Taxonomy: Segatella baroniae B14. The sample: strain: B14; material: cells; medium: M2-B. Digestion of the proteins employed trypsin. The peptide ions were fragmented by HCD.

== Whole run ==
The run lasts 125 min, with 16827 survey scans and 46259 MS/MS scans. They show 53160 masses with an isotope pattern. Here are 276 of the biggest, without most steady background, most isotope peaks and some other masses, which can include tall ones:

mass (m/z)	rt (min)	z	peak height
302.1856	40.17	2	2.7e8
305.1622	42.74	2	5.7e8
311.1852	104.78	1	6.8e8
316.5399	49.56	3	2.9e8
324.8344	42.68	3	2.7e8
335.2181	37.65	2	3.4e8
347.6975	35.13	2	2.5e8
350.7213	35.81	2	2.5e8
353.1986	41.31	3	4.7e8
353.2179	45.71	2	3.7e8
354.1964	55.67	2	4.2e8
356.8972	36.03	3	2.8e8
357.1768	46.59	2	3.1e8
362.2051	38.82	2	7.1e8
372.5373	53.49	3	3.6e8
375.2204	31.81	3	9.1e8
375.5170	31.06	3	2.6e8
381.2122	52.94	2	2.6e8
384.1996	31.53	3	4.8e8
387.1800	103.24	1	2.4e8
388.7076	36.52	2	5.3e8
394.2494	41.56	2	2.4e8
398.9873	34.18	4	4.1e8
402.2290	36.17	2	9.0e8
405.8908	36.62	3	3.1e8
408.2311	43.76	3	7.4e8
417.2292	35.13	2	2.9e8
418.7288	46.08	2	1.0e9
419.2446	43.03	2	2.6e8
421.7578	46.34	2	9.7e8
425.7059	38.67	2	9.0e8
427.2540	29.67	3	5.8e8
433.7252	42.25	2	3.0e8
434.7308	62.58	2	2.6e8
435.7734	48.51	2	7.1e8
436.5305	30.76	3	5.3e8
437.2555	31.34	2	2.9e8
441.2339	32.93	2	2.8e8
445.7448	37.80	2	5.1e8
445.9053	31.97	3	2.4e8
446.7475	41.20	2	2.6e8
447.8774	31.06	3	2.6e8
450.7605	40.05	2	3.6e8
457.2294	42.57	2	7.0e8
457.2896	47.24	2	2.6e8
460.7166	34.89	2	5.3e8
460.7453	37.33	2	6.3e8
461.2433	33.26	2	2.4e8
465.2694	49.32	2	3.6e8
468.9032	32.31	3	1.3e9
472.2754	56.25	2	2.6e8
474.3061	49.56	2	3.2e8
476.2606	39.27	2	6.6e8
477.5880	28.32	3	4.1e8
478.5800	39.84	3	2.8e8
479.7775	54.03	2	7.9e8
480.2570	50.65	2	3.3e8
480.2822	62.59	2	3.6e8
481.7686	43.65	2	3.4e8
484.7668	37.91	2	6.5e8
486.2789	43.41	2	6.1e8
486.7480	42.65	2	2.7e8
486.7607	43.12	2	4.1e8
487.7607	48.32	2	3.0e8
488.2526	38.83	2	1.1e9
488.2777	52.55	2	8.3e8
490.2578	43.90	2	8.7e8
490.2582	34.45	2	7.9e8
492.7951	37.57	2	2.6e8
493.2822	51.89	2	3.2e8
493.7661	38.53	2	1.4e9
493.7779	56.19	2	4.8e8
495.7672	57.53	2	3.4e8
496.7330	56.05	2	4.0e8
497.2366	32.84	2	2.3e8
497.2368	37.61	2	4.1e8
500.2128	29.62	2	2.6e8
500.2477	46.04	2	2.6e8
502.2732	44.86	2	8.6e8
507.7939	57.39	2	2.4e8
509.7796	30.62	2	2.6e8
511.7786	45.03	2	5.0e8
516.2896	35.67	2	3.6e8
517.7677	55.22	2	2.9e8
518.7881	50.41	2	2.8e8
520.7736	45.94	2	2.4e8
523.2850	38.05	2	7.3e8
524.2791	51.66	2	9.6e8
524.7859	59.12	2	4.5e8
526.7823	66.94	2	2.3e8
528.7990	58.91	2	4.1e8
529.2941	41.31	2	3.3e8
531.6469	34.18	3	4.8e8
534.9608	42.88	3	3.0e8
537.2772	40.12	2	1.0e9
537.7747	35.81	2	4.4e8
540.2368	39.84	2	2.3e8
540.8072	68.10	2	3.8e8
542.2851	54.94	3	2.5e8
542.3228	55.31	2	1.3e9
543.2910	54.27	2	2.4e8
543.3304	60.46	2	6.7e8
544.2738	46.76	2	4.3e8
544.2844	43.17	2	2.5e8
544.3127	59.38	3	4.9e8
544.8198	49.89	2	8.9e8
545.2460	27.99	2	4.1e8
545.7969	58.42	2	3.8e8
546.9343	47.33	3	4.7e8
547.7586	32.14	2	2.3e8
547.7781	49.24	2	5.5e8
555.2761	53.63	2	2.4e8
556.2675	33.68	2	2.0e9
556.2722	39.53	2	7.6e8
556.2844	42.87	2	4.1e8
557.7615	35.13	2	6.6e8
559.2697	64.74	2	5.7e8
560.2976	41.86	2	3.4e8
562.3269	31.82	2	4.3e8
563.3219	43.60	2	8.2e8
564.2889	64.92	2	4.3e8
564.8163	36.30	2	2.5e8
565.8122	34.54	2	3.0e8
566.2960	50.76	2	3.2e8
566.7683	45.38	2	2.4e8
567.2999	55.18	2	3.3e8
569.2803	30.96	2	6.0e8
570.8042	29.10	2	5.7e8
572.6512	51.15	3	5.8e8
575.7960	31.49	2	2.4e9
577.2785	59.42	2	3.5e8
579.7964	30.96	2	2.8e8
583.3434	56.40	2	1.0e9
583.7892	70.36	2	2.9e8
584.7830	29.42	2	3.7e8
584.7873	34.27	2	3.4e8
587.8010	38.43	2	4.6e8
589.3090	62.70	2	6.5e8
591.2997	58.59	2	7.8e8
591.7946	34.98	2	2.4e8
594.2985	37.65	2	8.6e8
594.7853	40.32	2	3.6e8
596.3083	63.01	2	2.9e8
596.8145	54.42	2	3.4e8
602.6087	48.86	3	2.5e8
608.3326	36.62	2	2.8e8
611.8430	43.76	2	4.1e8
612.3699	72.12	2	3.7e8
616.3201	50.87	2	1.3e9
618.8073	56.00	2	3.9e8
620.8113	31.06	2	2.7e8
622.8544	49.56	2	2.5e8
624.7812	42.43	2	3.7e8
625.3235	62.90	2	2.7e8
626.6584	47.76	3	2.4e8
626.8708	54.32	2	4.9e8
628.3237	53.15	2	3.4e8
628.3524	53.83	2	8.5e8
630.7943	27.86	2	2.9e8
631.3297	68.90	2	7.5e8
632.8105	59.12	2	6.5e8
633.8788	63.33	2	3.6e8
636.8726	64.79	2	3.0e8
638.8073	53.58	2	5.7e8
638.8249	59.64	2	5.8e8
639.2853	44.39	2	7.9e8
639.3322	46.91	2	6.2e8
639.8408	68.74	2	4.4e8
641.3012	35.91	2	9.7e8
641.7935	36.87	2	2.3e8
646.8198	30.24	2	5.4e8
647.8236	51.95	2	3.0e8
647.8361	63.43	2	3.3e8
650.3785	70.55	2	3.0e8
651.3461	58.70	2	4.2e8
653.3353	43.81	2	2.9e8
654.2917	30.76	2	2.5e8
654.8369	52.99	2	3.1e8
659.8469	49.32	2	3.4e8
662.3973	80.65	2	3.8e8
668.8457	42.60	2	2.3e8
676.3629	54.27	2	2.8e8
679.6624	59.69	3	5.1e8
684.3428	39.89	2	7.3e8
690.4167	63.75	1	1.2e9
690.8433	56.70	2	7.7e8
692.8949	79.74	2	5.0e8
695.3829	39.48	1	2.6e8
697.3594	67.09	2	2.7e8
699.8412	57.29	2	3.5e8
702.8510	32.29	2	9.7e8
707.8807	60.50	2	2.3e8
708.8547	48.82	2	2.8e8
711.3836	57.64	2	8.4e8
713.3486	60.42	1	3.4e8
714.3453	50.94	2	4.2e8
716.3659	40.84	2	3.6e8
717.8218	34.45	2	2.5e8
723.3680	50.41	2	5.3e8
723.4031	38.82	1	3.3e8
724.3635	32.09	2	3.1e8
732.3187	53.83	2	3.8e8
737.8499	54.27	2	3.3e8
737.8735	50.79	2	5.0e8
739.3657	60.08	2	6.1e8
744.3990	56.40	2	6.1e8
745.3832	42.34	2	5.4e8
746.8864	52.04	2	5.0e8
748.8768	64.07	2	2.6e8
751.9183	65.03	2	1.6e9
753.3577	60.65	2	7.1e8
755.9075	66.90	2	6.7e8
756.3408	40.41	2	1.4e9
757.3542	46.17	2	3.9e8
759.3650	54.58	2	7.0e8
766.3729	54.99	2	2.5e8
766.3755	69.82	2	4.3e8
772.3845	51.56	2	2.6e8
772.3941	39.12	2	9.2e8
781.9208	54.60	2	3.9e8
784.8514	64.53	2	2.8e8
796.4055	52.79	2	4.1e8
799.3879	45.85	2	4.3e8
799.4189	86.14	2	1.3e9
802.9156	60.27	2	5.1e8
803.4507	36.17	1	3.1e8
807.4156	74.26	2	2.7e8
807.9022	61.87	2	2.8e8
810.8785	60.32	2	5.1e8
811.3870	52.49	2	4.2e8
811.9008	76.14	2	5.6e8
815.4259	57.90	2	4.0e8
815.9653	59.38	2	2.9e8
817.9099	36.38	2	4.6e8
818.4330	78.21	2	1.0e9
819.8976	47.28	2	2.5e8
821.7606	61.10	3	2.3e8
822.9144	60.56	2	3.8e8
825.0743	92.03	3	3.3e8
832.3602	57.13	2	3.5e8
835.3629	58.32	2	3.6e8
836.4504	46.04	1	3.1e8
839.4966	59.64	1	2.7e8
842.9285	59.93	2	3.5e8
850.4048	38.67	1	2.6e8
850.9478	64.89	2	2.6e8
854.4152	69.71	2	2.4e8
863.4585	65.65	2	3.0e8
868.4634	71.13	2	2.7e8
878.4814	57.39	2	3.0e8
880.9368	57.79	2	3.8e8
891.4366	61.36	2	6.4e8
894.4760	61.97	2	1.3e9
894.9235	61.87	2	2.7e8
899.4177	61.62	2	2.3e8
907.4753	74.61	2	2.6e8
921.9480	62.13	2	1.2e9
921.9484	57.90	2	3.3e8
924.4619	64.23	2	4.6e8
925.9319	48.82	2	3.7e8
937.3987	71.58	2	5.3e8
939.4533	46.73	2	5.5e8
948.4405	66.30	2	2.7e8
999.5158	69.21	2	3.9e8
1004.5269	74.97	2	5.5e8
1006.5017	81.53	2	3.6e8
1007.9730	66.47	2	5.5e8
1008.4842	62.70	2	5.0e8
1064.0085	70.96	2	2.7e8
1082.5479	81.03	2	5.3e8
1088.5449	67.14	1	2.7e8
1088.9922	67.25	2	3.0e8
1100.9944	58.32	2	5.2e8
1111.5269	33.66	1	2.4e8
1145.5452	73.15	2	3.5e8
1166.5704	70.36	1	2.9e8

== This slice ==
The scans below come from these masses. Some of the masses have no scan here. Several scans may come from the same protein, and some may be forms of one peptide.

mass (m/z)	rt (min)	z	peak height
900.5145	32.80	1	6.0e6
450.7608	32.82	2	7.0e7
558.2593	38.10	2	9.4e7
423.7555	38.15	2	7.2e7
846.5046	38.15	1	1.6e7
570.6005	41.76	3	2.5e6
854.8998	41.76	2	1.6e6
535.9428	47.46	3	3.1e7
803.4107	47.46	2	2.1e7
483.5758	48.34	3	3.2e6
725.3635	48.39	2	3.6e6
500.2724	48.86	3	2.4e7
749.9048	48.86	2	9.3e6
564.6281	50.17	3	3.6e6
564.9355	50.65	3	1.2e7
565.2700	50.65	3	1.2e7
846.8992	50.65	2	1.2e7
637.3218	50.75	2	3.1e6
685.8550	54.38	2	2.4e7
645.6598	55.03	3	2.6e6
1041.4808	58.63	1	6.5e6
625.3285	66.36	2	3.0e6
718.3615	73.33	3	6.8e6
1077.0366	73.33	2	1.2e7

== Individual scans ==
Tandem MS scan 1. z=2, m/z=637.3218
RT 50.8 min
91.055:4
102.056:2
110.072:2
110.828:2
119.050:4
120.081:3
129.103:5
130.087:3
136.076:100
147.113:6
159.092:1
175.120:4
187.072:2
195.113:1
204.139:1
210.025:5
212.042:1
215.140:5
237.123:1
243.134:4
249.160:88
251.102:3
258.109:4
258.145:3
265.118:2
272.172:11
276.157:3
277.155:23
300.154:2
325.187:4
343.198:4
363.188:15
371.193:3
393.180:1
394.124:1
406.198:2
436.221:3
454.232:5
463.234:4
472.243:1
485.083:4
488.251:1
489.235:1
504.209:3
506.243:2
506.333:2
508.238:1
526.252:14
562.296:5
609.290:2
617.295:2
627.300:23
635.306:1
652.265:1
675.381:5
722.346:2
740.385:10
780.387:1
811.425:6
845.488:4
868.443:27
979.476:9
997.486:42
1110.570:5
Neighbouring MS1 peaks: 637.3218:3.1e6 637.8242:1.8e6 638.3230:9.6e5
Peaks accounted for: 147.113 y1 +K; 276.157 y2 +E; 363.188 y3 +S; 526.252 y4 +Y; 627.300 y5 +T; 740.385 y6 +I; 811.425 y7 +A; 868.443 y8 +G; 997.486 y9 +E; 1110.570 y10 +L; 277.155 b2 +YL; 406.198 b3 +E; 129.103 y1-H2O; 130.087 y1-NH3; 258.145 y2-H2O; 508.238 y4-H2O; 609.290 y5-H2O; 979.476 y9-H2O; 249.160 a2; 187.072 int. EG; 215.140 int. IT; 237.123 int. TY-CO; 243.134 int. LE; 251.102 int. YS; 258.109 int. EGA; 265.118 int. TY; 300.154 int. LEG; 343.198 int. GAIT; 371.193 int. LEGA; 102.056 immonium E; 136.076 immonium Y
Call: YLEGAITYSEK
Chance of being right: 99%

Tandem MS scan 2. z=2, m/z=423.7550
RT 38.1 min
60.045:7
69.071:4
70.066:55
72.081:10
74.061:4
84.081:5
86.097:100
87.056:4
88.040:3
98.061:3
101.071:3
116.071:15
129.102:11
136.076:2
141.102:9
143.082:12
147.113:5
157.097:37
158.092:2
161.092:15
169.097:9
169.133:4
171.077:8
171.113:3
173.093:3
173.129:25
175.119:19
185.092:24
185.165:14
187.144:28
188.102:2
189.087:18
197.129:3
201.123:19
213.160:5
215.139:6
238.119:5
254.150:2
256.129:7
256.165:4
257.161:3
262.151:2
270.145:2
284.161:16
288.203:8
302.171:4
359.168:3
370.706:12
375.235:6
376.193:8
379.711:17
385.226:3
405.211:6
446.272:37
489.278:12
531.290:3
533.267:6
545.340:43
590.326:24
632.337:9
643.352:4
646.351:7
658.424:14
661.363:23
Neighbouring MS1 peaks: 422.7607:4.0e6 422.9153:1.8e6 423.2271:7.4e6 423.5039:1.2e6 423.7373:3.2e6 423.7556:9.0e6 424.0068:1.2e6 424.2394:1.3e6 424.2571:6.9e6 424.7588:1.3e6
Peaks accounted for: 175.119 y1 +R; 375.235 y3 +TV; 446.272 y4 +A; 545.340 y5 +V; 658.424 y6 +I; 189.087 b2 +ST; 302.171 b3 +I; 158.092 y1-NH3; 257.161 y2-NH3; 171.077 b2-H2O; 284.161 b3-H2O; 60.045 a1; 161.092 a2; 72.081 immonium V; 74.061 immonium T; 86.097 immonium L/I
Call: STIVATVR
Chance of being right: 99%

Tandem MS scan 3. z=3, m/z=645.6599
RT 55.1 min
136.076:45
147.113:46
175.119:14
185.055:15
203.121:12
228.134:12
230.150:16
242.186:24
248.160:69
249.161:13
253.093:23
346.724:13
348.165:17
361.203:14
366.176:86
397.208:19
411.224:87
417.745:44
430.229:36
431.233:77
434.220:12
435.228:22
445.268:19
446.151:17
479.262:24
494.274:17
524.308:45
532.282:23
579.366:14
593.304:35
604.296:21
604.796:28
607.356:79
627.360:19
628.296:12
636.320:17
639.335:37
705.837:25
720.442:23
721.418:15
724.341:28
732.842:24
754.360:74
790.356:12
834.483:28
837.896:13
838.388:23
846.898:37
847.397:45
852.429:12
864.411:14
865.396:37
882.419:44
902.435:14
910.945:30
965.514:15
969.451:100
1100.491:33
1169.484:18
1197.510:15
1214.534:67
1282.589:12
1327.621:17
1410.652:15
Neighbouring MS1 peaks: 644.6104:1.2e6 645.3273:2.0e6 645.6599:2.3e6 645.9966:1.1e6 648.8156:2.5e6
Peaks accounted for: 147.113 y1 +K; 248.160 y2 +T; 411.224 y3 +Y; 524.308 y4 +I; 639.335 y5 +D; 754.360 y6 +D; 882.419 y7 +Q; 969.451 y8 +S; 1100.491 y9 +M; 1214.534 y10 +N; 1327.621 y11 +I; 732.842 y12(2+) +H; 790.356 y13(2+) +D; 846.898 y14(2+) +L; 910.945 y15(2+) +K; 242.186 b2 +LK; 607.356 b5 +LDH; 720.442 b6 +I; 834.483 b7 +N; 417.745 b7(2+); 965.514 b8 +M; 705.837 b12(2+); 230.150 y2-H2O; 864.411 y7-H2O; 865.396 y7-NH3; 1197.510 y10-NH3; 837.896 y14-H2O(2+); 838.388 y14-NH3(2+); 902.435 y15-NH3(2+); 228.134 int. IN; 253.093 int. DH; 366.176 int. LDH; 446.151 int. SQDD; 479.262 int. LDHI; 494.274 int. KLDH; 136.076 immonium Y; 847.397 y14(2+) iso1
Call: LKLDHINMSQDDIYTK as its M+1 isotope
Chance of being right: 99%

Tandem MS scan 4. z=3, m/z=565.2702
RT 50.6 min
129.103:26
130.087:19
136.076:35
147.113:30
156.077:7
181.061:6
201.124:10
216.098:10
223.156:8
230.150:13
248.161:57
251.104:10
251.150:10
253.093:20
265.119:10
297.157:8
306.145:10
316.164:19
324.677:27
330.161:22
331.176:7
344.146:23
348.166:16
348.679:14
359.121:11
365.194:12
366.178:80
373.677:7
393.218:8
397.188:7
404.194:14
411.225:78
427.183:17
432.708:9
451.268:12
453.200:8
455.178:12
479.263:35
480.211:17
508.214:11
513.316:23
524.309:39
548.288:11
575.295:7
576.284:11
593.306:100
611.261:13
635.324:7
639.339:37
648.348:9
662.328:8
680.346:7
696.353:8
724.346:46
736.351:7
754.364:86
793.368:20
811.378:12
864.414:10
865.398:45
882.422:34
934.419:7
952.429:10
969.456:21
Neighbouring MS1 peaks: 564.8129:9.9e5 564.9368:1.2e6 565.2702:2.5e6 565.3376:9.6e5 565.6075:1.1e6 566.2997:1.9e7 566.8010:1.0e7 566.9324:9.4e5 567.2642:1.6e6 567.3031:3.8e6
Peaks accounted for: 147.113 y1 +K; 248.161 y2 +T; 411.225 y3 +Y; 524.309 y4 +I; 639.339 y5 +D; 754.364 y6 +D; 882.422 y7 +Q; 969.456 y8 +S; 366.178 b3 +LDH; 479.263 b4 +I; 593.306 b5 +N; 297.157 b5(2+); 724.346 b6 +M; 811.378 b7 +S; 129.103 y1-H2O; 130.087 y1-NH3; 230.150 y2-H2O; 393.218 y3-H2O; 736.351 y6-H2O; 864.414 y7-H2O; 865.398 y7-NH3; 432.708 y7-H2O(2+); 952.429 y8-NH3; 348.166 b3-H2O; 575.295 b5-H2O; 576.284 b5-NH3; 793.368 b7-H2O; 397.188 b7-H2O(2+); 201.124 a2; 451.268 a4; 696.353 a6; 216.098 int. SQ; 223.156 int. HI-CO; 251.150 int. HI; 253.093 int. DH; 265.119 int. YT; 344.146 int. DDI; 359.121 int. QDD; 365.194 int. HIN; 136.076 immonium Y
Call: LDHINMSQDDIYTK as its M+1 isotope
Chance of being right: 99%

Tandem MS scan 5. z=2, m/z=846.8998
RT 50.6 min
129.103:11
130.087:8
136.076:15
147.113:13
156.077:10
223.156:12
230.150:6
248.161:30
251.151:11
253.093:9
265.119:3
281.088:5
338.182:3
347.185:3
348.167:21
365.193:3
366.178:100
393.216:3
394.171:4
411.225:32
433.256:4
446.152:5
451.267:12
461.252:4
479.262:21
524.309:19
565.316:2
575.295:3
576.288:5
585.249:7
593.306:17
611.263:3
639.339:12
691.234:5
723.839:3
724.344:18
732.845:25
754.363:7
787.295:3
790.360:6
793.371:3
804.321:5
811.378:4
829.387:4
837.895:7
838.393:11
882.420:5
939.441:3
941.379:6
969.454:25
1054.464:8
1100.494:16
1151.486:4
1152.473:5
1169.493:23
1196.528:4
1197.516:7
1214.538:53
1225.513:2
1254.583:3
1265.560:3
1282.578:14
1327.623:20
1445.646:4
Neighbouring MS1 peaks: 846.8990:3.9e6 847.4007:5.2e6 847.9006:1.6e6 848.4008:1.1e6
Peaks accounted for: 147.113 y1 +K; 248.161 y2 +T; 411.225 y3 +Y; 524.309 y4 +I; 639.339 y5 +D; 754.363 y6 +D; 882.420 y7 +Q; 969.454 y8 +S; 1100.494 y9 +M; 1214.538 y10 +N; 1327.623 y11 +I; 732.845 y12(2+) +H; 790.360 y13(2+) +D; 366.178 b3 +LDH; 479.262 b4 +I; 593.306 b5 +N; 724.344 b6 +M; 811.378 b7 +S; 939.441 b8 +Q; 1054.464 b9 +D; 1169.493 b10 +D; 585.249 b10(2+); 1282.578 b11 +I; 1445.646 b12 +Y; 129.103 y1-H2O; 130.087 y1-NH3; 230.150 y2-H2O; 393.216 y3-H2O; 1196.528 y10-H2O; 1197.516 y10-NH3; 723.839 y12-H2O(2+); 348.167 b3-H2O; 461.252 b4-H2O; 575.295 b5-H2O; 793.371 b7-H2O; 1151.486 b10-H2O; 1152.473 b10-NH3; 1265.560 b11-NH3; 338.182 a3; 451.267 a4; 1254.583 a11; 837.895 p-H2O(2+); 838.393 p-NH3(2+); 223.156 int. HI-CO; 251.151 int. HI; 253.093 int. DH; 265.119 int. YT; 365.193 int. HIN; 446.152 int. SQDD; 136.076 immonium Y
Call: LDHINMSQDDIYTK
Chance of being right: 99%

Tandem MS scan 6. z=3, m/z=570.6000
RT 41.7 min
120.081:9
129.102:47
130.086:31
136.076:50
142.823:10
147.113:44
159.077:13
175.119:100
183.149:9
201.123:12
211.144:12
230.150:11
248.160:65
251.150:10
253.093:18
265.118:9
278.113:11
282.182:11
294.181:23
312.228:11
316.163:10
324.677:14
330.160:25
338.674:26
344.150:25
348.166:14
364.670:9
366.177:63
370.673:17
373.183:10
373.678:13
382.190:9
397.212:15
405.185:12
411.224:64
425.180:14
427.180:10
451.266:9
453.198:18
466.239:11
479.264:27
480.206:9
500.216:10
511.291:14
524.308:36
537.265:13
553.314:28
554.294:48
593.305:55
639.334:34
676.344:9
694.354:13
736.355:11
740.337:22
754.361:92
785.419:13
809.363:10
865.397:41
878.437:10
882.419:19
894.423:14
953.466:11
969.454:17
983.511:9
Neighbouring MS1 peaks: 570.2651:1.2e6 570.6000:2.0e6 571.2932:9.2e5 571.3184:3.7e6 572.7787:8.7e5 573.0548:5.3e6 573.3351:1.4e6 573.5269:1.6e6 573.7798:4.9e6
Peaks accounted for: 147.113 y1 +K; 248.160 y2 +T; 411.224 y3 +Y; 524.308 y4 +I; 639.334 y5 +D; 754.361 y6 +D; 882.419 y7 +Q; 969.454 y8 +S; 366.177 b3 +LDH; 479.264 b4 +I; 593.305 b5 +N; 740.337 b6 +M(+15.99); 370.673 b6(2+); 129.102 y1-H2O; 130.086 y1-NH3; 230.150 y2-H2O; 736.355 y6-H2O; 865.397 y7-NH3; 348.166 b3-H2O; 676.344 b6-CH4SO; 809.363 b7-H2O; 405.185 b7-H2O(2+); 201.123 a2; 451.266 a4; 251.150 int. HI; 253.093 int. DH; 265.118 int. YT; 136.076 immonium Y
Call: LDHINM(+15.99)SQDDIYTK as its M+1 isotope
Chance of being right: 99%

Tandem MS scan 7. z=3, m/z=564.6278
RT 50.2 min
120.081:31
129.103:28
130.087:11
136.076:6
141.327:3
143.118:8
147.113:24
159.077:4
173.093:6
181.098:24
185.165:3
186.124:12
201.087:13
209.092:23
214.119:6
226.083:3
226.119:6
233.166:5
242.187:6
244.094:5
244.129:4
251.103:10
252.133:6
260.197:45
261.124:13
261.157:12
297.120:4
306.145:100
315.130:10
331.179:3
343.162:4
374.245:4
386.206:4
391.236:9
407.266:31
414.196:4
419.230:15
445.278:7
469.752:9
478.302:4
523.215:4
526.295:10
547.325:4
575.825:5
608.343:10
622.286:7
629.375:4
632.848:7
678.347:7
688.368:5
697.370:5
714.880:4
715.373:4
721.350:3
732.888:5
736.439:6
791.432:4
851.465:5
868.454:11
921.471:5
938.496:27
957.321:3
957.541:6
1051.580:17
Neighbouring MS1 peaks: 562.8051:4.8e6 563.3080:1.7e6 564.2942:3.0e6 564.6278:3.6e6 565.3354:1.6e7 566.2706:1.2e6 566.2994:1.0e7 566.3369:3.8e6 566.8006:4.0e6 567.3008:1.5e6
Peaks accounted for: 147.113 y1 +K; 261.157 y2 +N; 374.245 y3 +L; 445.278 y4 +A; 608.343 y5 +Y; 736.439 y6 +K; 851.465 y7 +D; 938.496 y8 +S; 469.752 y8(2+); 1051.580 y9 +I; 526.295 y9(2+); 575.825 y10(2+) +V; 632.848 y11(2+) +N; 697.370 y12(2+) +E; 732.888 y13(2+) +A; 129.103 y1-H2O; 130.087 y1-NH3; 244.129 y2-NH3; 921.471 y8-NH3; 688.368 y12-H2O(2+); 209.092 b2-H2O; 523.215 b5-H2O; 622.286 b6-H2O; 297.120 int. AEN-H2O; 315.130 int. AEN; 343.162 int. ENV; 136.076 immonium Y
Call: EPAENVISDKYALNK as its M+1 isotope
Chance of being right: 99%

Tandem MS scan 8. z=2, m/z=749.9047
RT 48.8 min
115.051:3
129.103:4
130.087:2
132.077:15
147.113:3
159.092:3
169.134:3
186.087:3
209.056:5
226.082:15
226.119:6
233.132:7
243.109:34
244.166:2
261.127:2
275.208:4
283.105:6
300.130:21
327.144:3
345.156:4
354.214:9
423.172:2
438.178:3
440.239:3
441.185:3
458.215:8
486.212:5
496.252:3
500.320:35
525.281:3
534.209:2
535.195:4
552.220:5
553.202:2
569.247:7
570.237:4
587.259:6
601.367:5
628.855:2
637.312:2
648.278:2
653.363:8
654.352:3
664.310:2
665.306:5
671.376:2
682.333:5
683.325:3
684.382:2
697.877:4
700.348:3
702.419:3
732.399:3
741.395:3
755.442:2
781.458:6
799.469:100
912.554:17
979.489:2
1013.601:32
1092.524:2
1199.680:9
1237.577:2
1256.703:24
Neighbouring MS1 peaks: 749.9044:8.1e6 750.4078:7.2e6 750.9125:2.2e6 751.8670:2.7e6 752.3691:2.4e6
Peaks accounted for: 147.113 y1 +K; 275.208 y2 +K; 500.320 y4 +PQ; 601.367 y5 +T; 702.419 y6 +T; 799.469 y7 +P; 912.554 y8 +I; 1013.601 y9 +T; 1199.680 y10 +W; 1256.703 y11 +G; 628.855 y11(2+); 243.109 b2 +NQ; 300.130 b3 +G; 486.212 b4 +W; 587.259 b5 +T; 700.348 b6 +I; 129.103 y1-H2O; 130.087 y1-NH3; 781.458 y7-H2O; 226.082 b2-NH3; 283.105 b3-NH3; 569.247 b5-H2O; 570.237 b5-NH3; 682.333 b6-H2O; 458.215 a4; 741.395 p-NH3(2+); 186.087 int. QG; 226.119 int. PQ; 327.144 int. GWT-H2O; 345.156 int. GWT; 354.214 int. PQK; 653.363 int. PTTPQK; 159.092 immonium W
Call: NQGWTIPTTPQKK
Chance of being right: 99%

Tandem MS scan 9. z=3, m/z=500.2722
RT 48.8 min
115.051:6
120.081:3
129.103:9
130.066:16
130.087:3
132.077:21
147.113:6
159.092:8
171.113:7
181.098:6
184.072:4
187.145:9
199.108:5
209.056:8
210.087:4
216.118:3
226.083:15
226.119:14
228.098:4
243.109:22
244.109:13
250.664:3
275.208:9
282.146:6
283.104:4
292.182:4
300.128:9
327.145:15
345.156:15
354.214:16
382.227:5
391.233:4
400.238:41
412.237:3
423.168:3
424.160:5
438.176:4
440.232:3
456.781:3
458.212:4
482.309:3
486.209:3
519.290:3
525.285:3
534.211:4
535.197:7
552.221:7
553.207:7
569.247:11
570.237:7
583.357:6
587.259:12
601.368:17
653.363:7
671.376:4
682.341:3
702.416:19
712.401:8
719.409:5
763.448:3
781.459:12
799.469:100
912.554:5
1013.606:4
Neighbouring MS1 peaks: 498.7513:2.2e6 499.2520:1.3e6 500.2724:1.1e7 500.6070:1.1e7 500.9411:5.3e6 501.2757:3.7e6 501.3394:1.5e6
Same neutral mass as scan 8, in a different charge state and at about the same time. Recurring here: that scan's b5, y1, y2, y5, y6, y7, y8 and y9.
Peaks accounted for: 147.113 y1 +K; 275.208 y2 +K; 250.664 y4(2+) +PQ; 601.368 y5 +T; 702.416 y6 +T; 799.469 y7 +P; 400.238 y7(2+); 912.554 y8 +I; 456.781 y8(2+); 1013.606 y9 +T; 243.109 b2 +NQ; 300.128 b3 +G; 486.209 b4 +W; 587.259 b5 +T; 129.103 y1-H2O; 130.087 y1-NH3; 482.309 y4-H2O; 583.357 y5-H2O; 292.182 y5-H2O(2+); 781.459 y7-H2O; 391.233 y7-H2O(2+); 226.083 b2-NH3; 283.104 b3-NH3; 569.247 b5-H2O; 570.237 b5-NH3; 171.113 int. PT-CO; 181.098 int. PT-H2O; 199.108 int. PT; 226.119 int. PQ; 244.109 int. GW; 327.145 int. GWT-H2O; 345.156 int. GWT; 354.214 int. PQK; 653.363 int. PTTPQK; 159.092 immonium W
Call: NQGWTIPTTPQKK
Chance of being right: 99%

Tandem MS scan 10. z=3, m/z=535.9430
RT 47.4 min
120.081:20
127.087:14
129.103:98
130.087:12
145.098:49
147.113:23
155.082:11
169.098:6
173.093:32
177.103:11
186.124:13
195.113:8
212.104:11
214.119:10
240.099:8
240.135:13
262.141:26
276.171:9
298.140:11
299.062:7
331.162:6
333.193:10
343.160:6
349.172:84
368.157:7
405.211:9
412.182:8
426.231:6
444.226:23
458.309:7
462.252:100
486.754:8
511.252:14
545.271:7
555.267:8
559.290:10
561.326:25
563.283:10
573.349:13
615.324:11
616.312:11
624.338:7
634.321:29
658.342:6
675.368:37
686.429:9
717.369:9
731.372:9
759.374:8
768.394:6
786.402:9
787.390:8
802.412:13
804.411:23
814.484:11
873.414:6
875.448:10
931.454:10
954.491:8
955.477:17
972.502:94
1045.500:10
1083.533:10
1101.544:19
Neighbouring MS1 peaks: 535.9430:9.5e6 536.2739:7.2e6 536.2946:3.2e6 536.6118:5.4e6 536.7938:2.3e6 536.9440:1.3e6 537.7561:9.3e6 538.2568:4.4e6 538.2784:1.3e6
Peaks accounted for: 147.113 y1 +K; 262.141 y2 +D; 349.172 y3 +S; 462.252 y4 +I; 561.326 y5 +V; 675.368 y6 +N; 804.411 y7 +E; 875.448 y8 +A; 972.502 y9 +P; 486.754 y9(2+); 1101.544 y10 +E; 615.324 y11(2+) +K; 717.369 y13(2+) +GF; 173.093 b2 +AT; 634.321 b6; 731.372 b7 +P; 802.412 b8 +A; 931.454 b9 +E; 1045.500 b10 +N; 129.103 y1-H2O; 130.087 y1-NH3; 331.162 y3-H2O; 658.342 y6-NH3; 786.402 y7-H2O; 787.390 y7-NH3; 954.491 y9-H2O; 955.477 y9-NH3; 1083.533 y10-H2O; 759.374 y14-NH3(2+); 155.082 b2-H2O; 212.104 b3-H2O; 616.312 b6-H2O; 145.098 a2; 169.098 int. PA; 186.124 int. NV-CO; 214.119 int. NV; 276.171 int. FK; 298.140 int. EPA; 333.193 int. GFK; 343.160 int. ENV; 405.211 int. FKE; 412.182 int. PAEN; 511.252 int. PAENV; 624.338 int. PAENVI; 120.081 immonium F
Call: ATGFKEPAENVISDK
Chance of being right: 99%

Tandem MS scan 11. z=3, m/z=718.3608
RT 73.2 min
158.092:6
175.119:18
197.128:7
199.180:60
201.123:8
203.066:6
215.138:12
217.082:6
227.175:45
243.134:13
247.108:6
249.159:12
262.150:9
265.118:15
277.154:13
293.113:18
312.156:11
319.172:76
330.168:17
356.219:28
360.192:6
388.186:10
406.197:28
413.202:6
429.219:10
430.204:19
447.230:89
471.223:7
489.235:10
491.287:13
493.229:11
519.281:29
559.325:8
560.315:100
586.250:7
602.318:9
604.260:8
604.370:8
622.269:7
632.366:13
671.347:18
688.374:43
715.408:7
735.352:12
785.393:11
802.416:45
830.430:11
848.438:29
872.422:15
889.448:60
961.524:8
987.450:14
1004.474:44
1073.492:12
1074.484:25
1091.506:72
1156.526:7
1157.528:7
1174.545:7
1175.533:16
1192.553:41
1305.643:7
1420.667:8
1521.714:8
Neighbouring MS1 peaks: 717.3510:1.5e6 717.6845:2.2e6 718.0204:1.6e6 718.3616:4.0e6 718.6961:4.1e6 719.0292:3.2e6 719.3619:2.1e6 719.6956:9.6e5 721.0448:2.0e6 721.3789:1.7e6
Peaks accounted for: 175.119 y1 +R; 262.150 y2 +S; 319.172 y3 +G; 447.230 y4 +Q; 560.315 y5 +L; 688.374 y6 +Q; 802.416 y7 +N; 889.448 y8 +S; 1004.474 y9 +D; 1091.506 y10 +S; 1192.553 y11 +T; 1305.643 y12 +L; 1420.667 y13 +D; 1521.714 y14 +T; 227.175 b2 +IL; 356.219 b3 +E; 519.281 b4 +Y; 632.366 b5 +L; 848.438 b7 +TD; 961.524 b8 +L; 158.092 y1-NH3; 429.219 y4-H2O; 430.204 y4-NH3; 671.347 y6-NH3; 785.393 y7-NH3; 872.422 y8-NH3; 987.450 y9-NH3; 1073.492 y10-H2O; 1074.484 y10-NH3; 1174.545 y11-H2O; 1175.533 y11-NH3; 715.408 b6-H2O; 830.430 b7-H2O; 199.180 a2; 491.287 a4; 604.370 a5; 197.128 int. LT-H2O; 203.066 int. SD; 215.138 int. LT; 217.082 int. TD; 243.134 int. LE; 249.159 int. YL-CO; 265.118 int. EY-CO; 277.154 int. YL; 293.113 int. EY; 312.156 int. LTD-H2O; 330.168 int. LTD; 388.186 int. LEY-H2O; 406.197 int. LEY; 493.229 int. YLTD
Call: ILEYLTDLTSDSNQLQGSR
Chance of being right: 99%

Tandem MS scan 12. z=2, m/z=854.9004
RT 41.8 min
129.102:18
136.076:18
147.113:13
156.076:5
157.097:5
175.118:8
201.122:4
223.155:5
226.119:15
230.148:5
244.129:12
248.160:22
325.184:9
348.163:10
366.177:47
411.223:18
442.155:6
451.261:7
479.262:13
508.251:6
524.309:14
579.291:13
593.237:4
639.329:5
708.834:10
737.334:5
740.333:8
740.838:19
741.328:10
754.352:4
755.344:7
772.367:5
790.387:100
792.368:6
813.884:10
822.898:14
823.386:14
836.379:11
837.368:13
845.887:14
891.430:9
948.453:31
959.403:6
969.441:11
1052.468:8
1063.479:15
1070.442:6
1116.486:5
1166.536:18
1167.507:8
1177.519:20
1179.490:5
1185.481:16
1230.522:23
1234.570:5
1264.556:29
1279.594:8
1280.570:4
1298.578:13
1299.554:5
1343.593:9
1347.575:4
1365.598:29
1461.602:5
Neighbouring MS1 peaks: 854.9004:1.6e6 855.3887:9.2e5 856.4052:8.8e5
Compared with scan 5, this peptide measures about 16.00 Da heavier. Recurring here: scan 5's b4, y1, y2, y3, y4, y5, y6 and y8. Shifted by that mass, divided by the ion's charge: that scan's b6 to 740.333, b9 to 1070.442, b10 to 1185.481, b10(2+) to 593.237, b11 to 1298.578.
Peaks accounted for: 147.113 y1 +K; 248.160 y2 +T; 411.223 y3 +Y; 524.309 y4 +I; 639.329 y5 +D; 754.352 y6 +D; 969.441 y8 +SQ; 1116.486 y9 +M(+15.99); 1230.522 y10 +N; 1343.593 y11 +I; 740.838 y12(2+) +H; 366.177 b3 +LDH; 479.262 b4 +I; 740.333 b6 +NM(+15.99); 1070.442 b9 +SQD; 1185.481 b10 +D; 593.237 b10(2+); 1298.578 b11 +I; 129.102 y1-H2O; 230.148 y2-H2O; 737.334 y6-NH3; 708.834 y12-CH4SO(2+); 348.163 b3-H2O; 891.430 b8-CH4SO; 1234.570 b11-CH4SO; 1280.570 b11-H2O; 201.122 a2; 822.898 p-CH4SO(2+); 845.887 p-H2O(2+); 136.076 immonium Y
Call: LDHINM(+15.99)SQDDIYTK
Chance of being right: 90%

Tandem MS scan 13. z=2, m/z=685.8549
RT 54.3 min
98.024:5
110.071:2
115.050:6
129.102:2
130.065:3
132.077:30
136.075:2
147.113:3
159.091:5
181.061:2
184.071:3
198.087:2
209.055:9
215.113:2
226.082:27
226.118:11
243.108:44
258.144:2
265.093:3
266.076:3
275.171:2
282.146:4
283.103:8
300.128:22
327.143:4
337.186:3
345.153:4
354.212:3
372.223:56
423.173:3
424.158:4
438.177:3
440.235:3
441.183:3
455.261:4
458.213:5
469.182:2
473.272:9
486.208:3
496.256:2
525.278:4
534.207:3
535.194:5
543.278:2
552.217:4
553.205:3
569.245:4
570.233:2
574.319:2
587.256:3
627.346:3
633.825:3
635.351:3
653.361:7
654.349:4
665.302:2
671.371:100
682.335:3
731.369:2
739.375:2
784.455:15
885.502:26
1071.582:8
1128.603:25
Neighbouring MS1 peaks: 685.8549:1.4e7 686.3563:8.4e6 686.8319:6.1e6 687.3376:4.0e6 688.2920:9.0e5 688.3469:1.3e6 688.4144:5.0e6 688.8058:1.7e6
Relative to scan 9, the neutral mass is about 128.10 Da lighter. The peaks in common include scan 9's b2, b3, b4, b5 and y1. Moved by the same mass: scan 9's y5 to 473.272 (y4 here), y6 to 574.319 (y5 here), y7 to 671.371 (y6 here), y8 to 784.455 (y7 here), y9 to 885.502 (y8 here).
Peaks accounted for: 147.113 y1 +K; 275.171 y2 +Q; 372.223 y3 +P; 473.272 y4 +T; 574.319 y5 +T; 671.371 y6 +P; 784.455 y7 +I; 885.502 y8 +T; 1071.582 y9 +W; 1128.603 y10 +G; 243.108 b2 +NQ; 300.128 b3 +G; 486.208 b4 +W; 587.256 b5 +T; 129.102 y1-H2O; 258.144 y2-NH3; 354.212 y3-H2O; 455.261 y4-H2O; 653.361 y6-H2O; 654.349 y6-NH3; 226.082 b2-NH3; 283.103 b3-NH3; 469.182 b4-NH3; 569.245 b5-H2O; 570.233 b5-NH3; 682.335 b6-H2O; 215.113 a2; 458.213 a4; 226.118 int. PQ; 327.143 int. GWT-H2O; 345.153 int. GWT; 159.091 immonium W
Call: NQGWTIPTTPQK
Chance of being right: 99%

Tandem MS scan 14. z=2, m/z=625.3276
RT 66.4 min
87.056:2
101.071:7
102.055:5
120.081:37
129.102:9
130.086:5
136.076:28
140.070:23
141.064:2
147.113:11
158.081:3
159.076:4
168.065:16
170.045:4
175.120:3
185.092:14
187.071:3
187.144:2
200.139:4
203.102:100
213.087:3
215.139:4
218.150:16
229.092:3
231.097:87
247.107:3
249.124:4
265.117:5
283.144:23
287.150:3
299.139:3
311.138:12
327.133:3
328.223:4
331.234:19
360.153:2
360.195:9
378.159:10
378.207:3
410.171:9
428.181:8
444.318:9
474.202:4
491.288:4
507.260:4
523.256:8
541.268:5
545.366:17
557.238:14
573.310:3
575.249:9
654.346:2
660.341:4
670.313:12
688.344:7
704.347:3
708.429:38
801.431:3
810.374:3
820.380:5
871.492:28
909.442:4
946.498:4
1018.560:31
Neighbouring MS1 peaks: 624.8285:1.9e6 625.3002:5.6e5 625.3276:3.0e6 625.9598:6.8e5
Peaks accounted for: 147.113 y1 +K; 218.150 y2 +A; 331.234 y3 +I; 444.318 y4 +I; 545.366 y5 +T; 708.429 y6 +Y; 871.492 y7 +Y; 1018.560 y8 +F; 231.097 b2 +TE; 129.102 y1-H2O; 130.086 y1-NH3; 200.139 y2-H2O; 213.087 b2-H2O; 360.153 b3-H2O; 203.102 a2; 187.144 int. TI-CO; 215.139 int. TI; 247.107 int. YT-H2O; 265.117 int. YT; 283.144 int. FY-CO; 299.139 int. YY-CO; 311.138 int. FY; 327.133 int. YY; 328.223 int. TII; 410.171 int. YYT-H2O; 428.181 int. YYT; 474.202 int. FYY; 491.288 int. YTII; 541.268 int. YYTI; 575.249 int. FYYT; 102.055 immonium E; 120.081 immonium F; 136.076 immonium Y
Call: TEFYYTIIAK as its M+1 isotope
Chance of being right: 99%

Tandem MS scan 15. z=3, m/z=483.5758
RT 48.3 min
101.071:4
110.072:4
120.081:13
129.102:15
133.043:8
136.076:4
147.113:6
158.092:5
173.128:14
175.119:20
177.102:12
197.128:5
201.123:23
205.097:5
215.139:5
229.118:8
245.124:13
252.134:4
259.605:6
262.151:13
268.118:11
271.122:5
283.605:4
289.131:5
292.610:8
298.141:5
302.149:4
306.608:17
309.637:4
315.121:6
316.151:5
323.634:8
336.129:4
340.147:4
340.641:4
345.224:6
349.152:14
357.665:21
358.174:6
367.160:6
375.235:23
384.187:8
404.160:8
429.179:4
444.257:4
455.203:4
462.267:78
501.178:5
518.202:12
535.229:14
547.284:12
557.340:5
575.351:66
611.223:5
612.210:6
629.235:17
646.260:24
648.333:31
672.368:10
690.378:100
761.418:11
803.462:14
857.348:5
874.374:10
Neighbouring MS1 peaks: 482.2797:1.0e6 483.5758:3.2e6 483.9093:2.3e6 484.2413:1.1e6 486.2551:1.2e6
Peaks accounted for: 175.119 y1 +R; 262.151 y2 +S; 375.235 y3 +I; 462.267 y4 +S; 575.351 y5 +L; 690.378 y6 +D; 803.462 y7 +L; 289.131 b2 +C(+57.02)K; 404.160 b3 +D; 518.202 b4 +N; 259.605 b4(2+); 646.260 b5 +Q; 323.634 b5(2+); 874.374 b7 +LD; 158.092 y1-NH3; 245.124 y2-NH3; 444.257 y4-H2O; 557.340 y5-H2O; 672.368 y6-H2O; 271.122 b2-H2O; 501.178 b4-NH3; 629.235 b5-NH3; 315.121 b5-NH3(2+); 857.348 b7-NH3; 429.179 b7-NH3(2+); 133.043 a1; 173.128 int. LS-CO; 201.123 int. LS; 229.118 int. LD; 298.141 int. DLS-H2O; 316.151 int. DLS; 358.174 int. KDN; 101.071 immonium Q
Call: C(+57.02)KDNQLDLSISR
Chance of being right: 99%

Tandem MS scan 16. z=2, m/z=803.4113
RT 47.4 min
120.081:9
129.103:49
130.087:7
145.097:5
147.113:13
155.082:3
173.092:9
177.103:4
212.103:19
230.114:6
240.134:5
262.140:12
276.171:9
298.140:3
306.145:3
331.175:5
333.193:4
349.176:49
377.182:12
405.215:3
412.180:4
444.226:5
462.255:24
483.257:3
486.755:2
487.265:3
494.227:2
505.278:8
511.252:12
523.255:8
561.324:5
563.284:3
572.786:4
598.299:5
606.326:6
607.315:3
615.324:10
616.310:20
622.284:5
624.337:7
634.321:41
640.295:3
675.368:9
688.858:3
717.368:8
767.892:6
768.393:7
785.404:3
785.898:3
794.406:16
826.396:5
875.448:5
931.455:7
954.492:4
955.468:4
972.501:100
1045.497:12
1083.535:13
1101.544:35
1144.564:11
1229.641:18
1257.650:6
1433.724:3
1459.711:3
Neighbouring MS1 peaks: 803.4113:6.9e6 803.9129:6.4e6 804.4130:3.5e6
The same neutral mass as scan 10, in a different charge state and at about the same time. Recurring here: scan 10's y5, y6, y8, y9, y9(2+), y10, y11(2+) and y13(2+).
Peaks accounted for: 147.113 y1 +K; 262.140 y2 +D; 349.176 y3 +S; 462.255 y4 +I; 561.324 y5 +V; 675.368 y6 +N; 875.448 y8 +AE; 972.501 y9 +P; 486.755 y9(2+); 1101.544 y10 +E; 1229.641 y11 +K; 615.324 y11(2+); 688.858 y12(2+) +F; 1433.724 y13 +G; 717.368 y13(2+); 767.892 y14(2+) +T; 173.092 b2 +AT; 230.114 b3 +G; 377.182 b4 +F; 505.278 b5 +K; 634.321 b6 +E; 931.455 b9 +PAE; 1045.497 b10 +N; 523.255 b10(2+); 1144.564 b11 +V; 572.786 b11(2+); 1257.650 b12 +I; 1459.711 b14 +SD; 129.103 y1-H2O; 130.087 y1-NH3; 954.492 y9-H2O; 955.468 y9-NH3; 1083.535 y10-H2O; 155.082 b2-H2O; 212.103 b3-H2O; 487.265 b5-H2O; 616.310 b6-H2O; 145.097 a2; 606.326 a6; 794.406 p-H2O(2+); 276.171 int. FK; 298.140 int. EPA; 306.145 int. TGF; 333.193 int. GFK; 405.215 int. FKE; 412.180 int. PAEN; 511.252 int. PAENV; 624.337 int. PAENVI; 120.081 immonium F; 768.393 y14(2+) iso1
Call: ATGFKEPAENVISDK
Chance of being right: 99%

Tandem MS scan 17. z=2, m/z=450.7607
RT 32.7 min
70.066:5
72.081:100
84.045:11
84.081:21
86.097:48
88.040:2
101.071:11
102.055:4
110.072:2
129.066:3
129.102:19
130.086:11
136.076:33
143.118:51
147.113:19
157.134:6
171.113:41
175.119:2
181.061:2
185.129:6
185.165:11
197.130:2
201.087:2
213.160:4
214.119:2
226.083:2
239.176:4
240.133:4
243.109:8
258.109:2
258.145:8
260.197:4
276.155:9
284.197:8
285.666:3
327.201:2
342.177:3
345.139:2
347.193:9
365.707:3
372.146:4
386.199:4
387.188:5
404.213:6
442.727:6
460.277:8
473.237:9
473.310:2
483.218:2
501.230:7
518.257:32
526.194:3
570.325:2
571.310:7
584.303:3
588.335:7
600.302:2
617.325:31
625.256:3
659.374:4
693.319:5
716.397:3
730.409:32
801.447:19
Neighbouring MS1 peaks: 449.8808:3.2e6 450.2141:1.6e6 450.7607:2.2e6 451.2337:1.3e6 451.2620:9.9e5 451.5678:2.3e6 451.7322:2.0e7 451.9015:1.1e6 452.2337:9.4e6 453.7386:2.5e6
Peaks accounted for: 147.113 y1 +K; 276.155 y2 +E; 404.213 y3 +Q; 518.257 y4 +N; 617.325 y5 +V; 730.409 y6 +L; 365.707 y6(2+); 801.447 y7 +A; 171.113 b2 +VA; 284.197 b3 +L; 129.102 y1-H2O; 130.086 y1-NH3; 258.145 y2-H2O; 386.199 y3-H2O; 387.188 y3-NH3; 501.230 y4-NH3; 600.302 y5-NH3; 143.118 a2; 157.134 int. AL-CO; 185.129 int. AL; 185.165 int. LV-CO; 213.160 int. LV; 214.119 int. VN; 243.109 int. NQ; 258.109 int. QE; 327.201 int. LVN; 342.177 int. VNQ; 72.081 immonium V; 84.045 immonium E-H2O; 84.081 immonium K-NH3; 86.097 immonium L/I; 101.071 immonium Q; 102.055 immonium E
Call: VALVNQEK
Chance of being right: 99%

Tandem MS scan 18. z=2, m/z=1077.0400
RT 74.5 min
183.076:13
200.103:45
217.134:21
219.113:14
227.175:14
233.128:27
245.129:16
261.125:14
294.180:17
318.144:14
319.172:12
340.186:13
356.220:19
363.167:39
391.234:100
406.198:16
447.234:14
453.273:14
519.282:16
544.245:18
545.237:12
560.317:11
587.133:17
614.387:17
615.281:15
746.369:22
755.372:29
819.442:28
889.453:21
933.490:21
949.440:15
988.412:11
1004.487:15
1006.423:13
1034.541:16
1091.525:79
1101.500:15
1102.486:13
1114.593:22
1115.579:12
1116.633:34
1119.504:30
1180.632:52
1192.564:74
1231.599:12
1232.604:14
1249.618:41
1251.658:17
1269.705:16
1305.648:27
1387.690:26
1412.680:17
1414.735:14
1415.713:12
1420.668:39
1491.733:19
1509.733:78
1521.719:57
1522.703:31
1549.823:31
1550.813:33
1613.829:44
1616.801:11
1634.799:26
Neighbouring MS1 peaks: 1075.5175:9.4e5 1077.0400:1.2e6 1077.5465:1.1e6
The same neutral mass as scan 11, at another charge. The peaks in common include scan 11's y5, y8, y9, y10, y11, y12, y13 and y14.
Peaks accounted for: 319.172 y3 +GSR; 447.234 y4 +Q; 560.317 y5 +L; 889.453 y8 +SNQ; 1004.487 y9 +D; 1091.525 y10 +S; 1192.564 y11 +T; 1305.648 y12 +L; 1420.668 y13 +D; 1521.719 y14 +T; 1634.799 y15 +L; 227.175 b2 +IL; 356.220 b3 +E; 519.282 b4 +Y; 245.129 y2-NH3; 1616.801 y15-H2O; 406.198 int. LEY
Call: ILEYLTDLTSDSNQLQGSR
Chance of being right: 99%

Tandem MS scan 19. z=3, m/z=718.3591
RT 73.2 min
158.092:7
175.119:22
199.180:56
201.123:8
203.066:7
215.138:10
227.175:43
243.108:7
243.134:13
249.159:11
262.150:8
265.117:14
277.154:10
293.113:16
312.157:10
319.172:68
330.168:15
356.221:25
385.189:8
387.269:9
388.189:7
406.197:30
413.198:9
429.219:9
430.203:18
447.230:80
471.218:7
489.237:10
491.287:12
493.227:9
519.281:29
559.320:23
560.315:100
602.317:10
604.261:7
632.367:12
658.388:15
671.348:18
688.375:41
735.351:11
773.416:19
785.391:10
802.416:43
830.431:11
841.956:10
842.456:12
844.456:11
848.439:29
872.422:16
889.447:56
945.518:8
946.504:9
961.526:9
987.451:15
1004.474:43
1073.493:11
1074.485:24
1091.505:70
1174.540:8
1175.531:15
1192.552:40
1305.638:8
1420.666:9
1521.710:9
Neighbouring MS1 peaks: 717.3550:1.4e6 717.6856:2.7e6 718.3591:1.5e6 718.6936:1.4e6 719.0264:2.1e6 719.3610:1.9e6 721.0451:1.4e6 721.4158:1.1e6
Same precursor as scan 11 and at about the same time. The peaks in common include scan 11's y7, y8, y9, y10, y11, y12, y13 and y14.
Peaks accounted for: 175.119 y1 +R; 262.150 y2 +S; 319.172 y3 +G; 447.230 y4 +Q; 560.315 y5 +L; 688.375 y6 +Q; 802.416 y7 +N; 889.447 y8 +S; 1004.474 y9 +D; 1091.505 y10 +S; 1192.552 y11 +T; 1305.638 y12 +L; 1420.666 y13 +D; 1521.710 y14 +T; 227.175 b2 +IL; 356.221 b3 +E; 519.281 b4 +Y; 632.367 b5 +L; 848.439 b7 +TD; 961.526 b8 +L; 158.092 y1-NH3; 429.219 y4-H2O; 430.203 y4-NH3; 671.348 y6-NH3; 785.391 y7-NH3; 872.422 y8-NH3; 987.451 y9-NH3; 1073.493 y10-H2O; 1074.485 y10-NH3; 1174.540 y11-H2O; 1175.531 y11-NH3; 830.431 b7-H2O; 199.180 a2; 491.287 a4; 203.066 int. SD; 215.138 int. LT; 243.108 int. NQ; 243.134 int. LE; 249.159 int. YL-CO; 265.117 int. EY-CO; 277.154 int. YL; 293.113 int. EY; 312.157 int. LTD-H2O; 330.168 int. LTD; 388.189 int. LEY-H2O; 406.197 int. LEY; 493.227 int. YLTD
Call: ILEYLTDLTSDSNQLQGSR
Chance of being right: 99%

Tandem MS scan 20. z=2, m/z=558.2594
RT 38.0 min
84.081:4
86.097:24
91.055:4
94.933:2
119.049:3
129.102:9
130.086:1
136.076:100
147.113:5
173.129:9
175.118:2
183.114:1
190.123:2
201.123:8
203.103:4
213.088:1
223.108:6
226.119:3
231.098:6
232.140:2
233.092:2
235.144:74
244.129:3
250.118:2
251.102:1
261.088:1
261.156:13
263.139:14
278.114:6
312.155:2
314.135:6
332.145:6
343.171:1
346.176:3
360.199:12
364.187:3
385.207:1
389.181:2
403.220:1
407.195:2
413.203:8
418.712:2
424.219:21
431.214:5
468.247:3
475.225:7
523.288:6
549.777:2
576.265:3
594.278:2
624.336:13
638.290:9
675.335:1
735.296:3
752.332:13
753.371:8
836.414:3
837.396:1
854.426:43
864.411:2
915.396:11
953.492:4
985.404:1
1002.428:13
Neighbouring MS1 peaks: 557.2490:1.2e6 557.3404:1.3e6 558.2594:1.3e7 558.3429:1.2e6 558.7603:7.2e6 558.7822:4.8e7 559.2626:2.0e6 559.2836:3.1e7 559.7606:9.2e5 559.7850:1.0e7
Peaks accounted for: 175.118 y1 +R; 232.140 y2 +G; 360.199 y3 +Q; 475.225 y4 +D; 638.290 y5 +Y; 752.332 y6 +N; 915.396 y7 +Y; 1002.428 y8 +S; 201.123 b2 +IS; 364.187 b3 +Y; 343.171 y3-NH3; 985.404 y8-NH3; 183.114 b2-H2O; 346.176 b3-H2O; 173.129 a2; 223.108 int. SY-CO; 233.092 int. SY-H2O; 250.118 int. YN-CO; 251.102 int. SY; 278.114 int. YN; 86.097 immonium L/I; 136.076 immonium Y
Call: ISYNYDQGR
Chance of being right: 99%
Likely also present: YVTETVYNK, 2+, precursor 558.78. Ions: 147.113 y1; 261.156 y2; 263.139 b2; 424.219 y3; 523.288 y4; 594.278 b5; 624.336 y5; 854.426 y7; 953.492 y8

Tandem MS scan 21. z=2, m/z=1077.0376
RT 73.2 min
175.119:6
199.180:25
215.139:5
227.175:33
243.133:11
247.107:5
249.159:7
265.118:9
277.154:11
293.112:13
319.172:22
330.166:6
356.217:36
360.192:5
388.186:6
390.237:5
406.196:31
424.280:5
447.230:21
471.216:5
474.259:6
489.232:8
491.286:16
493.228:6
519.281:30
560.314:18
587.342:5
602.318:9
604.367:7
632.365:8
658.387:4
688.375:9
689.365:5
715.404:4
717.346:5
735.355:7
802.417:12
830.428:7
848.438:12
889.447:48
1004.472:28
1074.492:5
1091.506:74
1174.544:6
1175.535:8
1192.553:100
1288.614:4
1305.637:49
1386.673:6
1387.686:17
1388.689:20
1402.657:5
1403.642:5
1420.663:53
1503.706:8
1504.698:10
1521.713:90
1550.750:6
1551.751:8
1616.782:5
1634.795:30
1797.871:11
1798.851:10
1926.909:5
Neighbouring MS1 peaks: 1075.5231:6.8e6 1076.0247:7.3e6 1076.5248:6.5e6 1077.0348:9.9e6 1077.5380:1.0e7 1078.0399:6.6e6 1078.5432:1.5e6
Same neutral mass as scan 11, at another charge and at about the same time. Recurring here: scan 11's y7, y8, y9, y10, y11, y12, y13 and y14.
Peaks accounted for: 175.119 y1 +R; 319.172 y3 +GS; 447.230 y4 +Q; 560.314 y5 +L; 688.375 y6 +Q; 802.417 y7 +N; 889.447 y8 +S; 1004.472 y9 +D; 1091.506 y10 +S; 1192.553 y11 +T; 1305.637 y12 +L; 1420.663 y13 +D; 1521.713 y14 +T; 1634.795 y15 +L; 1797.871 y16 +Y; 1926.909 y17 +E; 227.175 b2 +IL; 356.217 b3 +E; 519.281 b4 +Y; 632.365 b5 +L; 848.438 b7 +TD; 1174.544 y11-H2O; 1175.535 y11-NH3; 1288.614 y12-NH3; 1402.657 y13-H2O; 1403.642 y13-NH3; 1503.706 y14-H2O; 1504.698 y14-NH3; 1616.782 y15-H2O; 715.404 b6-H2O; 830.428 b7-H2O; 199.180 a2; 491.286 a4; 604.367 a5; 215.139 int. LT; 243.133 int. LE; 249.159 int. YL-CO; 265.118 int. EY-CO; 277.154 int. YL; 293.112 int. EY; 330.166 int. LTD; 388.186 int. LEY-H2O; 406.196 int. LEY; 493.228 int. YLTD
Call: ILEYLTDLTSDSNQLQGSR
Chance of being right: 99%

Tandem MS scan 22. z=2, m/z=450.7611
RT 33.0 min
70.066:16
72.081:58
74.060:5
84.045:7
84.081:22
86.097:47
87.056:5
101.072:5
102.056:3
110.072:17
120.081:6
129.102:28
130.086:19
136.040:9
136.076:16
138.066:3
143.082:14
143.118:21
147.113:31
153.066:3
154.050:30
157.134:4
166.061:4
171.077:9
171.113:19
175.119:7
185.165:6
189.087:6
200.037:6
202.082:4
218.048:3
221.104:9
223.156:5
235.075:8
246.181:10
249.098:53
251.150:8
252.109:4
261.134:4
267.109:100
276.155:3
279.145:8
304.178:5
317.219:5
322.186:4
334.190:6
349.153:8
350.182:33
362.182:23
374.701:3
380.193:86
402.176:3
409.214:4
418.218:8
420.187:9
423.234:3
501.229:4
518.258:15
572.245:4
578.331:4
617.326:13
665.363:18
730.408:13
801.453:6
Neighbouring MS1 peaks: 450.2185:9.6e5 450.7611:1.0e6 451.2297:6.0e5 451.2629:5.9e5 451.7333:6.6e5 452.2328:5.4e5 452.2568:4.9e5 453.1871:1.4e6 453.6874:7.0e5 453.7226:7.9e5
Same precursor as scan 17 and at about the same time. Shared peaks include that scan's b2, y1, y2, y4, y5, y6 and y7.
Peaks accounted for: 147.113 y1 +K; 276.155 y2 +E; 518.258 y4 +NQ; 617.326 y5 +V; 730.408 y6 +L; 801.453 y7 +A; 171.113 b2 +VA; 129.102 y1-H2O; 130.086 y1-NH3; 501.229 y4-NH3; 143.118 a2; 72.081 immonium V; 84.045 immonium E-H2O; 84.081 immonium K-NH3; 86.097 immonium L/I; 87.056 immonium N; 101.072 immonium Q; 102.056 immonium E
Call: VALVNQEK
Chance of being right: 99%

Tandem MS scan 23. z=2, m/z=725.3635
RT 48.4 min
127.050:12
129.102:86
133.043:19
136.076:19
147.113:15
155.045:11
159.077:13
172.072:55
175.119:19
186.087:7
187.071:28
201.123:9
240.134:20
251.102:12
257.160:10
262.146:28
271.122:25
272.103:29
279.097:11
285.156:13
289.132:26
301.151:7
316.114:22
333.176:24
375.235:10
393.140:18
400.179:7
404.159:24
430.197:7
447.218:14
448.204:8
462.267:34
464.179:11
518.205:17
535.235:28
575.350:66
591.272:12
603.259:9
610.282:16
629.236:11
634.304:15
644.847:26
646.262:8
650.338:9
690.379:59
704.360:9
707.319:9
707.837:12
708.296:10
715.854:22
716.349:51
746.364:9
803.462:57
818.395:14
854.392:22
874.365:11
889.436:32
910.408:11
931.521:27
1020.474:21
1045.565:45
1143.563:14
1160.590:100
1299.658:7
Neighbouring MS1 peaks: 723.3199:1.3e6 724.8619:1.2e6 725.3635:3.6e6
Peaks accounted for: 175.119 y1 +R; 375.235 y3 +IS; 462.267 y4 +S; 575.350 y5 +L; 690.379 y6 +D; 803.462 y7 +L; 931.521 y8 +Q; 1045.565 y9 +N; 1160.590 y10 +D; 644.847 y11(2+) +K; 289.132 b2 +C(+57.02)K; 404.159 b3 +D; 518.205 b4 +N; 646.262 b5 +Q; 874.365 b7 +LD; 1143.563 y10-NH3; 271.122 b2-H2O; 272.103 b2-NH3; 629.236 b5-NH3; 133.043 a1; 715.854 p-H2O(2+); 716.349 p-NH3(2+); 201.123 int. LS
Call: C(+57.02)KDNQLDLSISR as its M+1 isotope
Chance of being right: 99%

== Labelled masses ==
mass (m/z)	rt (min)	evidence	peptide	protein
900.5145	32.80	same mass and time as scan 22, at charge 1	VALVNQEK	DUF4468 domain-containing protein (D8DYB2)
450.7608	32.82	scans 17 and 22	VALVNQEK	DUF4468 domain-containing protein (D8DYB2)
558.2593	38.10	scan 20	ISYNYDQGR	DUF4468 domain-containing protein (D8DYB2)
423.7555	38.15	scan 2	STIVATVR	DUF4468 domain-containing protein (D8DYB2)
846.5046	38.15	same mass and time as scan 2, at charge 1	STIVATVR	DUF4468 domain-containing protein (D8DYB2)
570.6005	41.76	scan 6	LDHINM(+15.99)SQDDIYTK as its M+1 isotope	DUF4468 domain-containing protein (D8DYB2)
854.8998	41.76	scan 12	LDHINM(+15.99)SQDDIYTK	DUF4468 domain-containing protein (D8DYB2)
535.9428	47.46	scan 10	ATGFKEPAENVISDK	DUF4468 domain-containing protein (D8DYB2)
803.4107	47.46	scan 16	ATGFKEPAENVISDK	DUF4468 domain-containing protein (D8DYB2)
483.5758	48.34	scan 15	C(+57.02)KDNQLDLSISR	DUF4468 domain-containing protein (D8DYB2)
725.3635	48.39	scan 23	C(+57.02)KDNQLDLSISR as its M+1 isotope	DUF4468 domain-containing protein (D8DYB2)
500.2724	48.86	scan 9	NQGWTIPTTPQKK	DUF4468 domain-containing protein (D8DYB2)
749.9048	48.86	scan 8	NQGWTIPTTPQKK	DUF4468 domain-containing protein (D8DYB2)
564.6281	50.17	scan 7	EPAENVISDKYALNK as its M+1 isotope	DUF4468 domain-containing protein (D8DYB2)
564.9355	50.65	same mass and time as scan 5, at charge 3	LDHINMSQDDIYTK	DUF4468 domain-containing protein (D8DYB2)
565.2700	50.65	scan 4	LDHINMSQDDIYTK as its M+1 isotope	DUF4468 domain-containing protein (D8DYB2)
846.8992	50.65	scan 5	LDHINMSQDDIYTK	DUF4468 domain-containing protein (D8DYB2)
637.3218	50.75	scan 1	YLEGAITYSEK	DUF4468 domain-containing protein (D8DYB2)
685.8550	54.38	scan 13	NQGWTIPTTPQK	DUF4468 domain-containing protein (D8DYB2)
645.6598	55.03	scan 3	LKLDHINMSQDDIYTK as its M+1 isotope	DUF4468 domain-containing protein (D8DYB2)
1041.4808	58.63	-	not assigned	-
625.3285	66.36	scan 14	TEFYYTIIAK as its M+1 isotope	DUF4468 domain-containing protein (D8DYB2)
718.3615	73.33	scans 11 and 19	ILEYLTDLTSDSNQLQGSR	DUF4468 domain-containing protein (D8DYB2)
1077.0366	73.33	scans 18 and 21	ILEYLTDLTSDSNQLQGSR	DUF4468 domain-containing protein (D8DYB2)

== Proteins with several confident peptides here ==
- Scans 1, 2, 3, 4, 5, 6, 7, 8, 9, 10, 11, 12, 13, 14, 15, 16, 17, 18, 19, 20, 21, 22 and 23: 13 peptides of DUF4468 domain-containing protein (PBR_0165, D8DYB2, Segatella baroniae). These scans cover residues 53-65, 81-91, 98-148 and 163-213 of its 246 residues.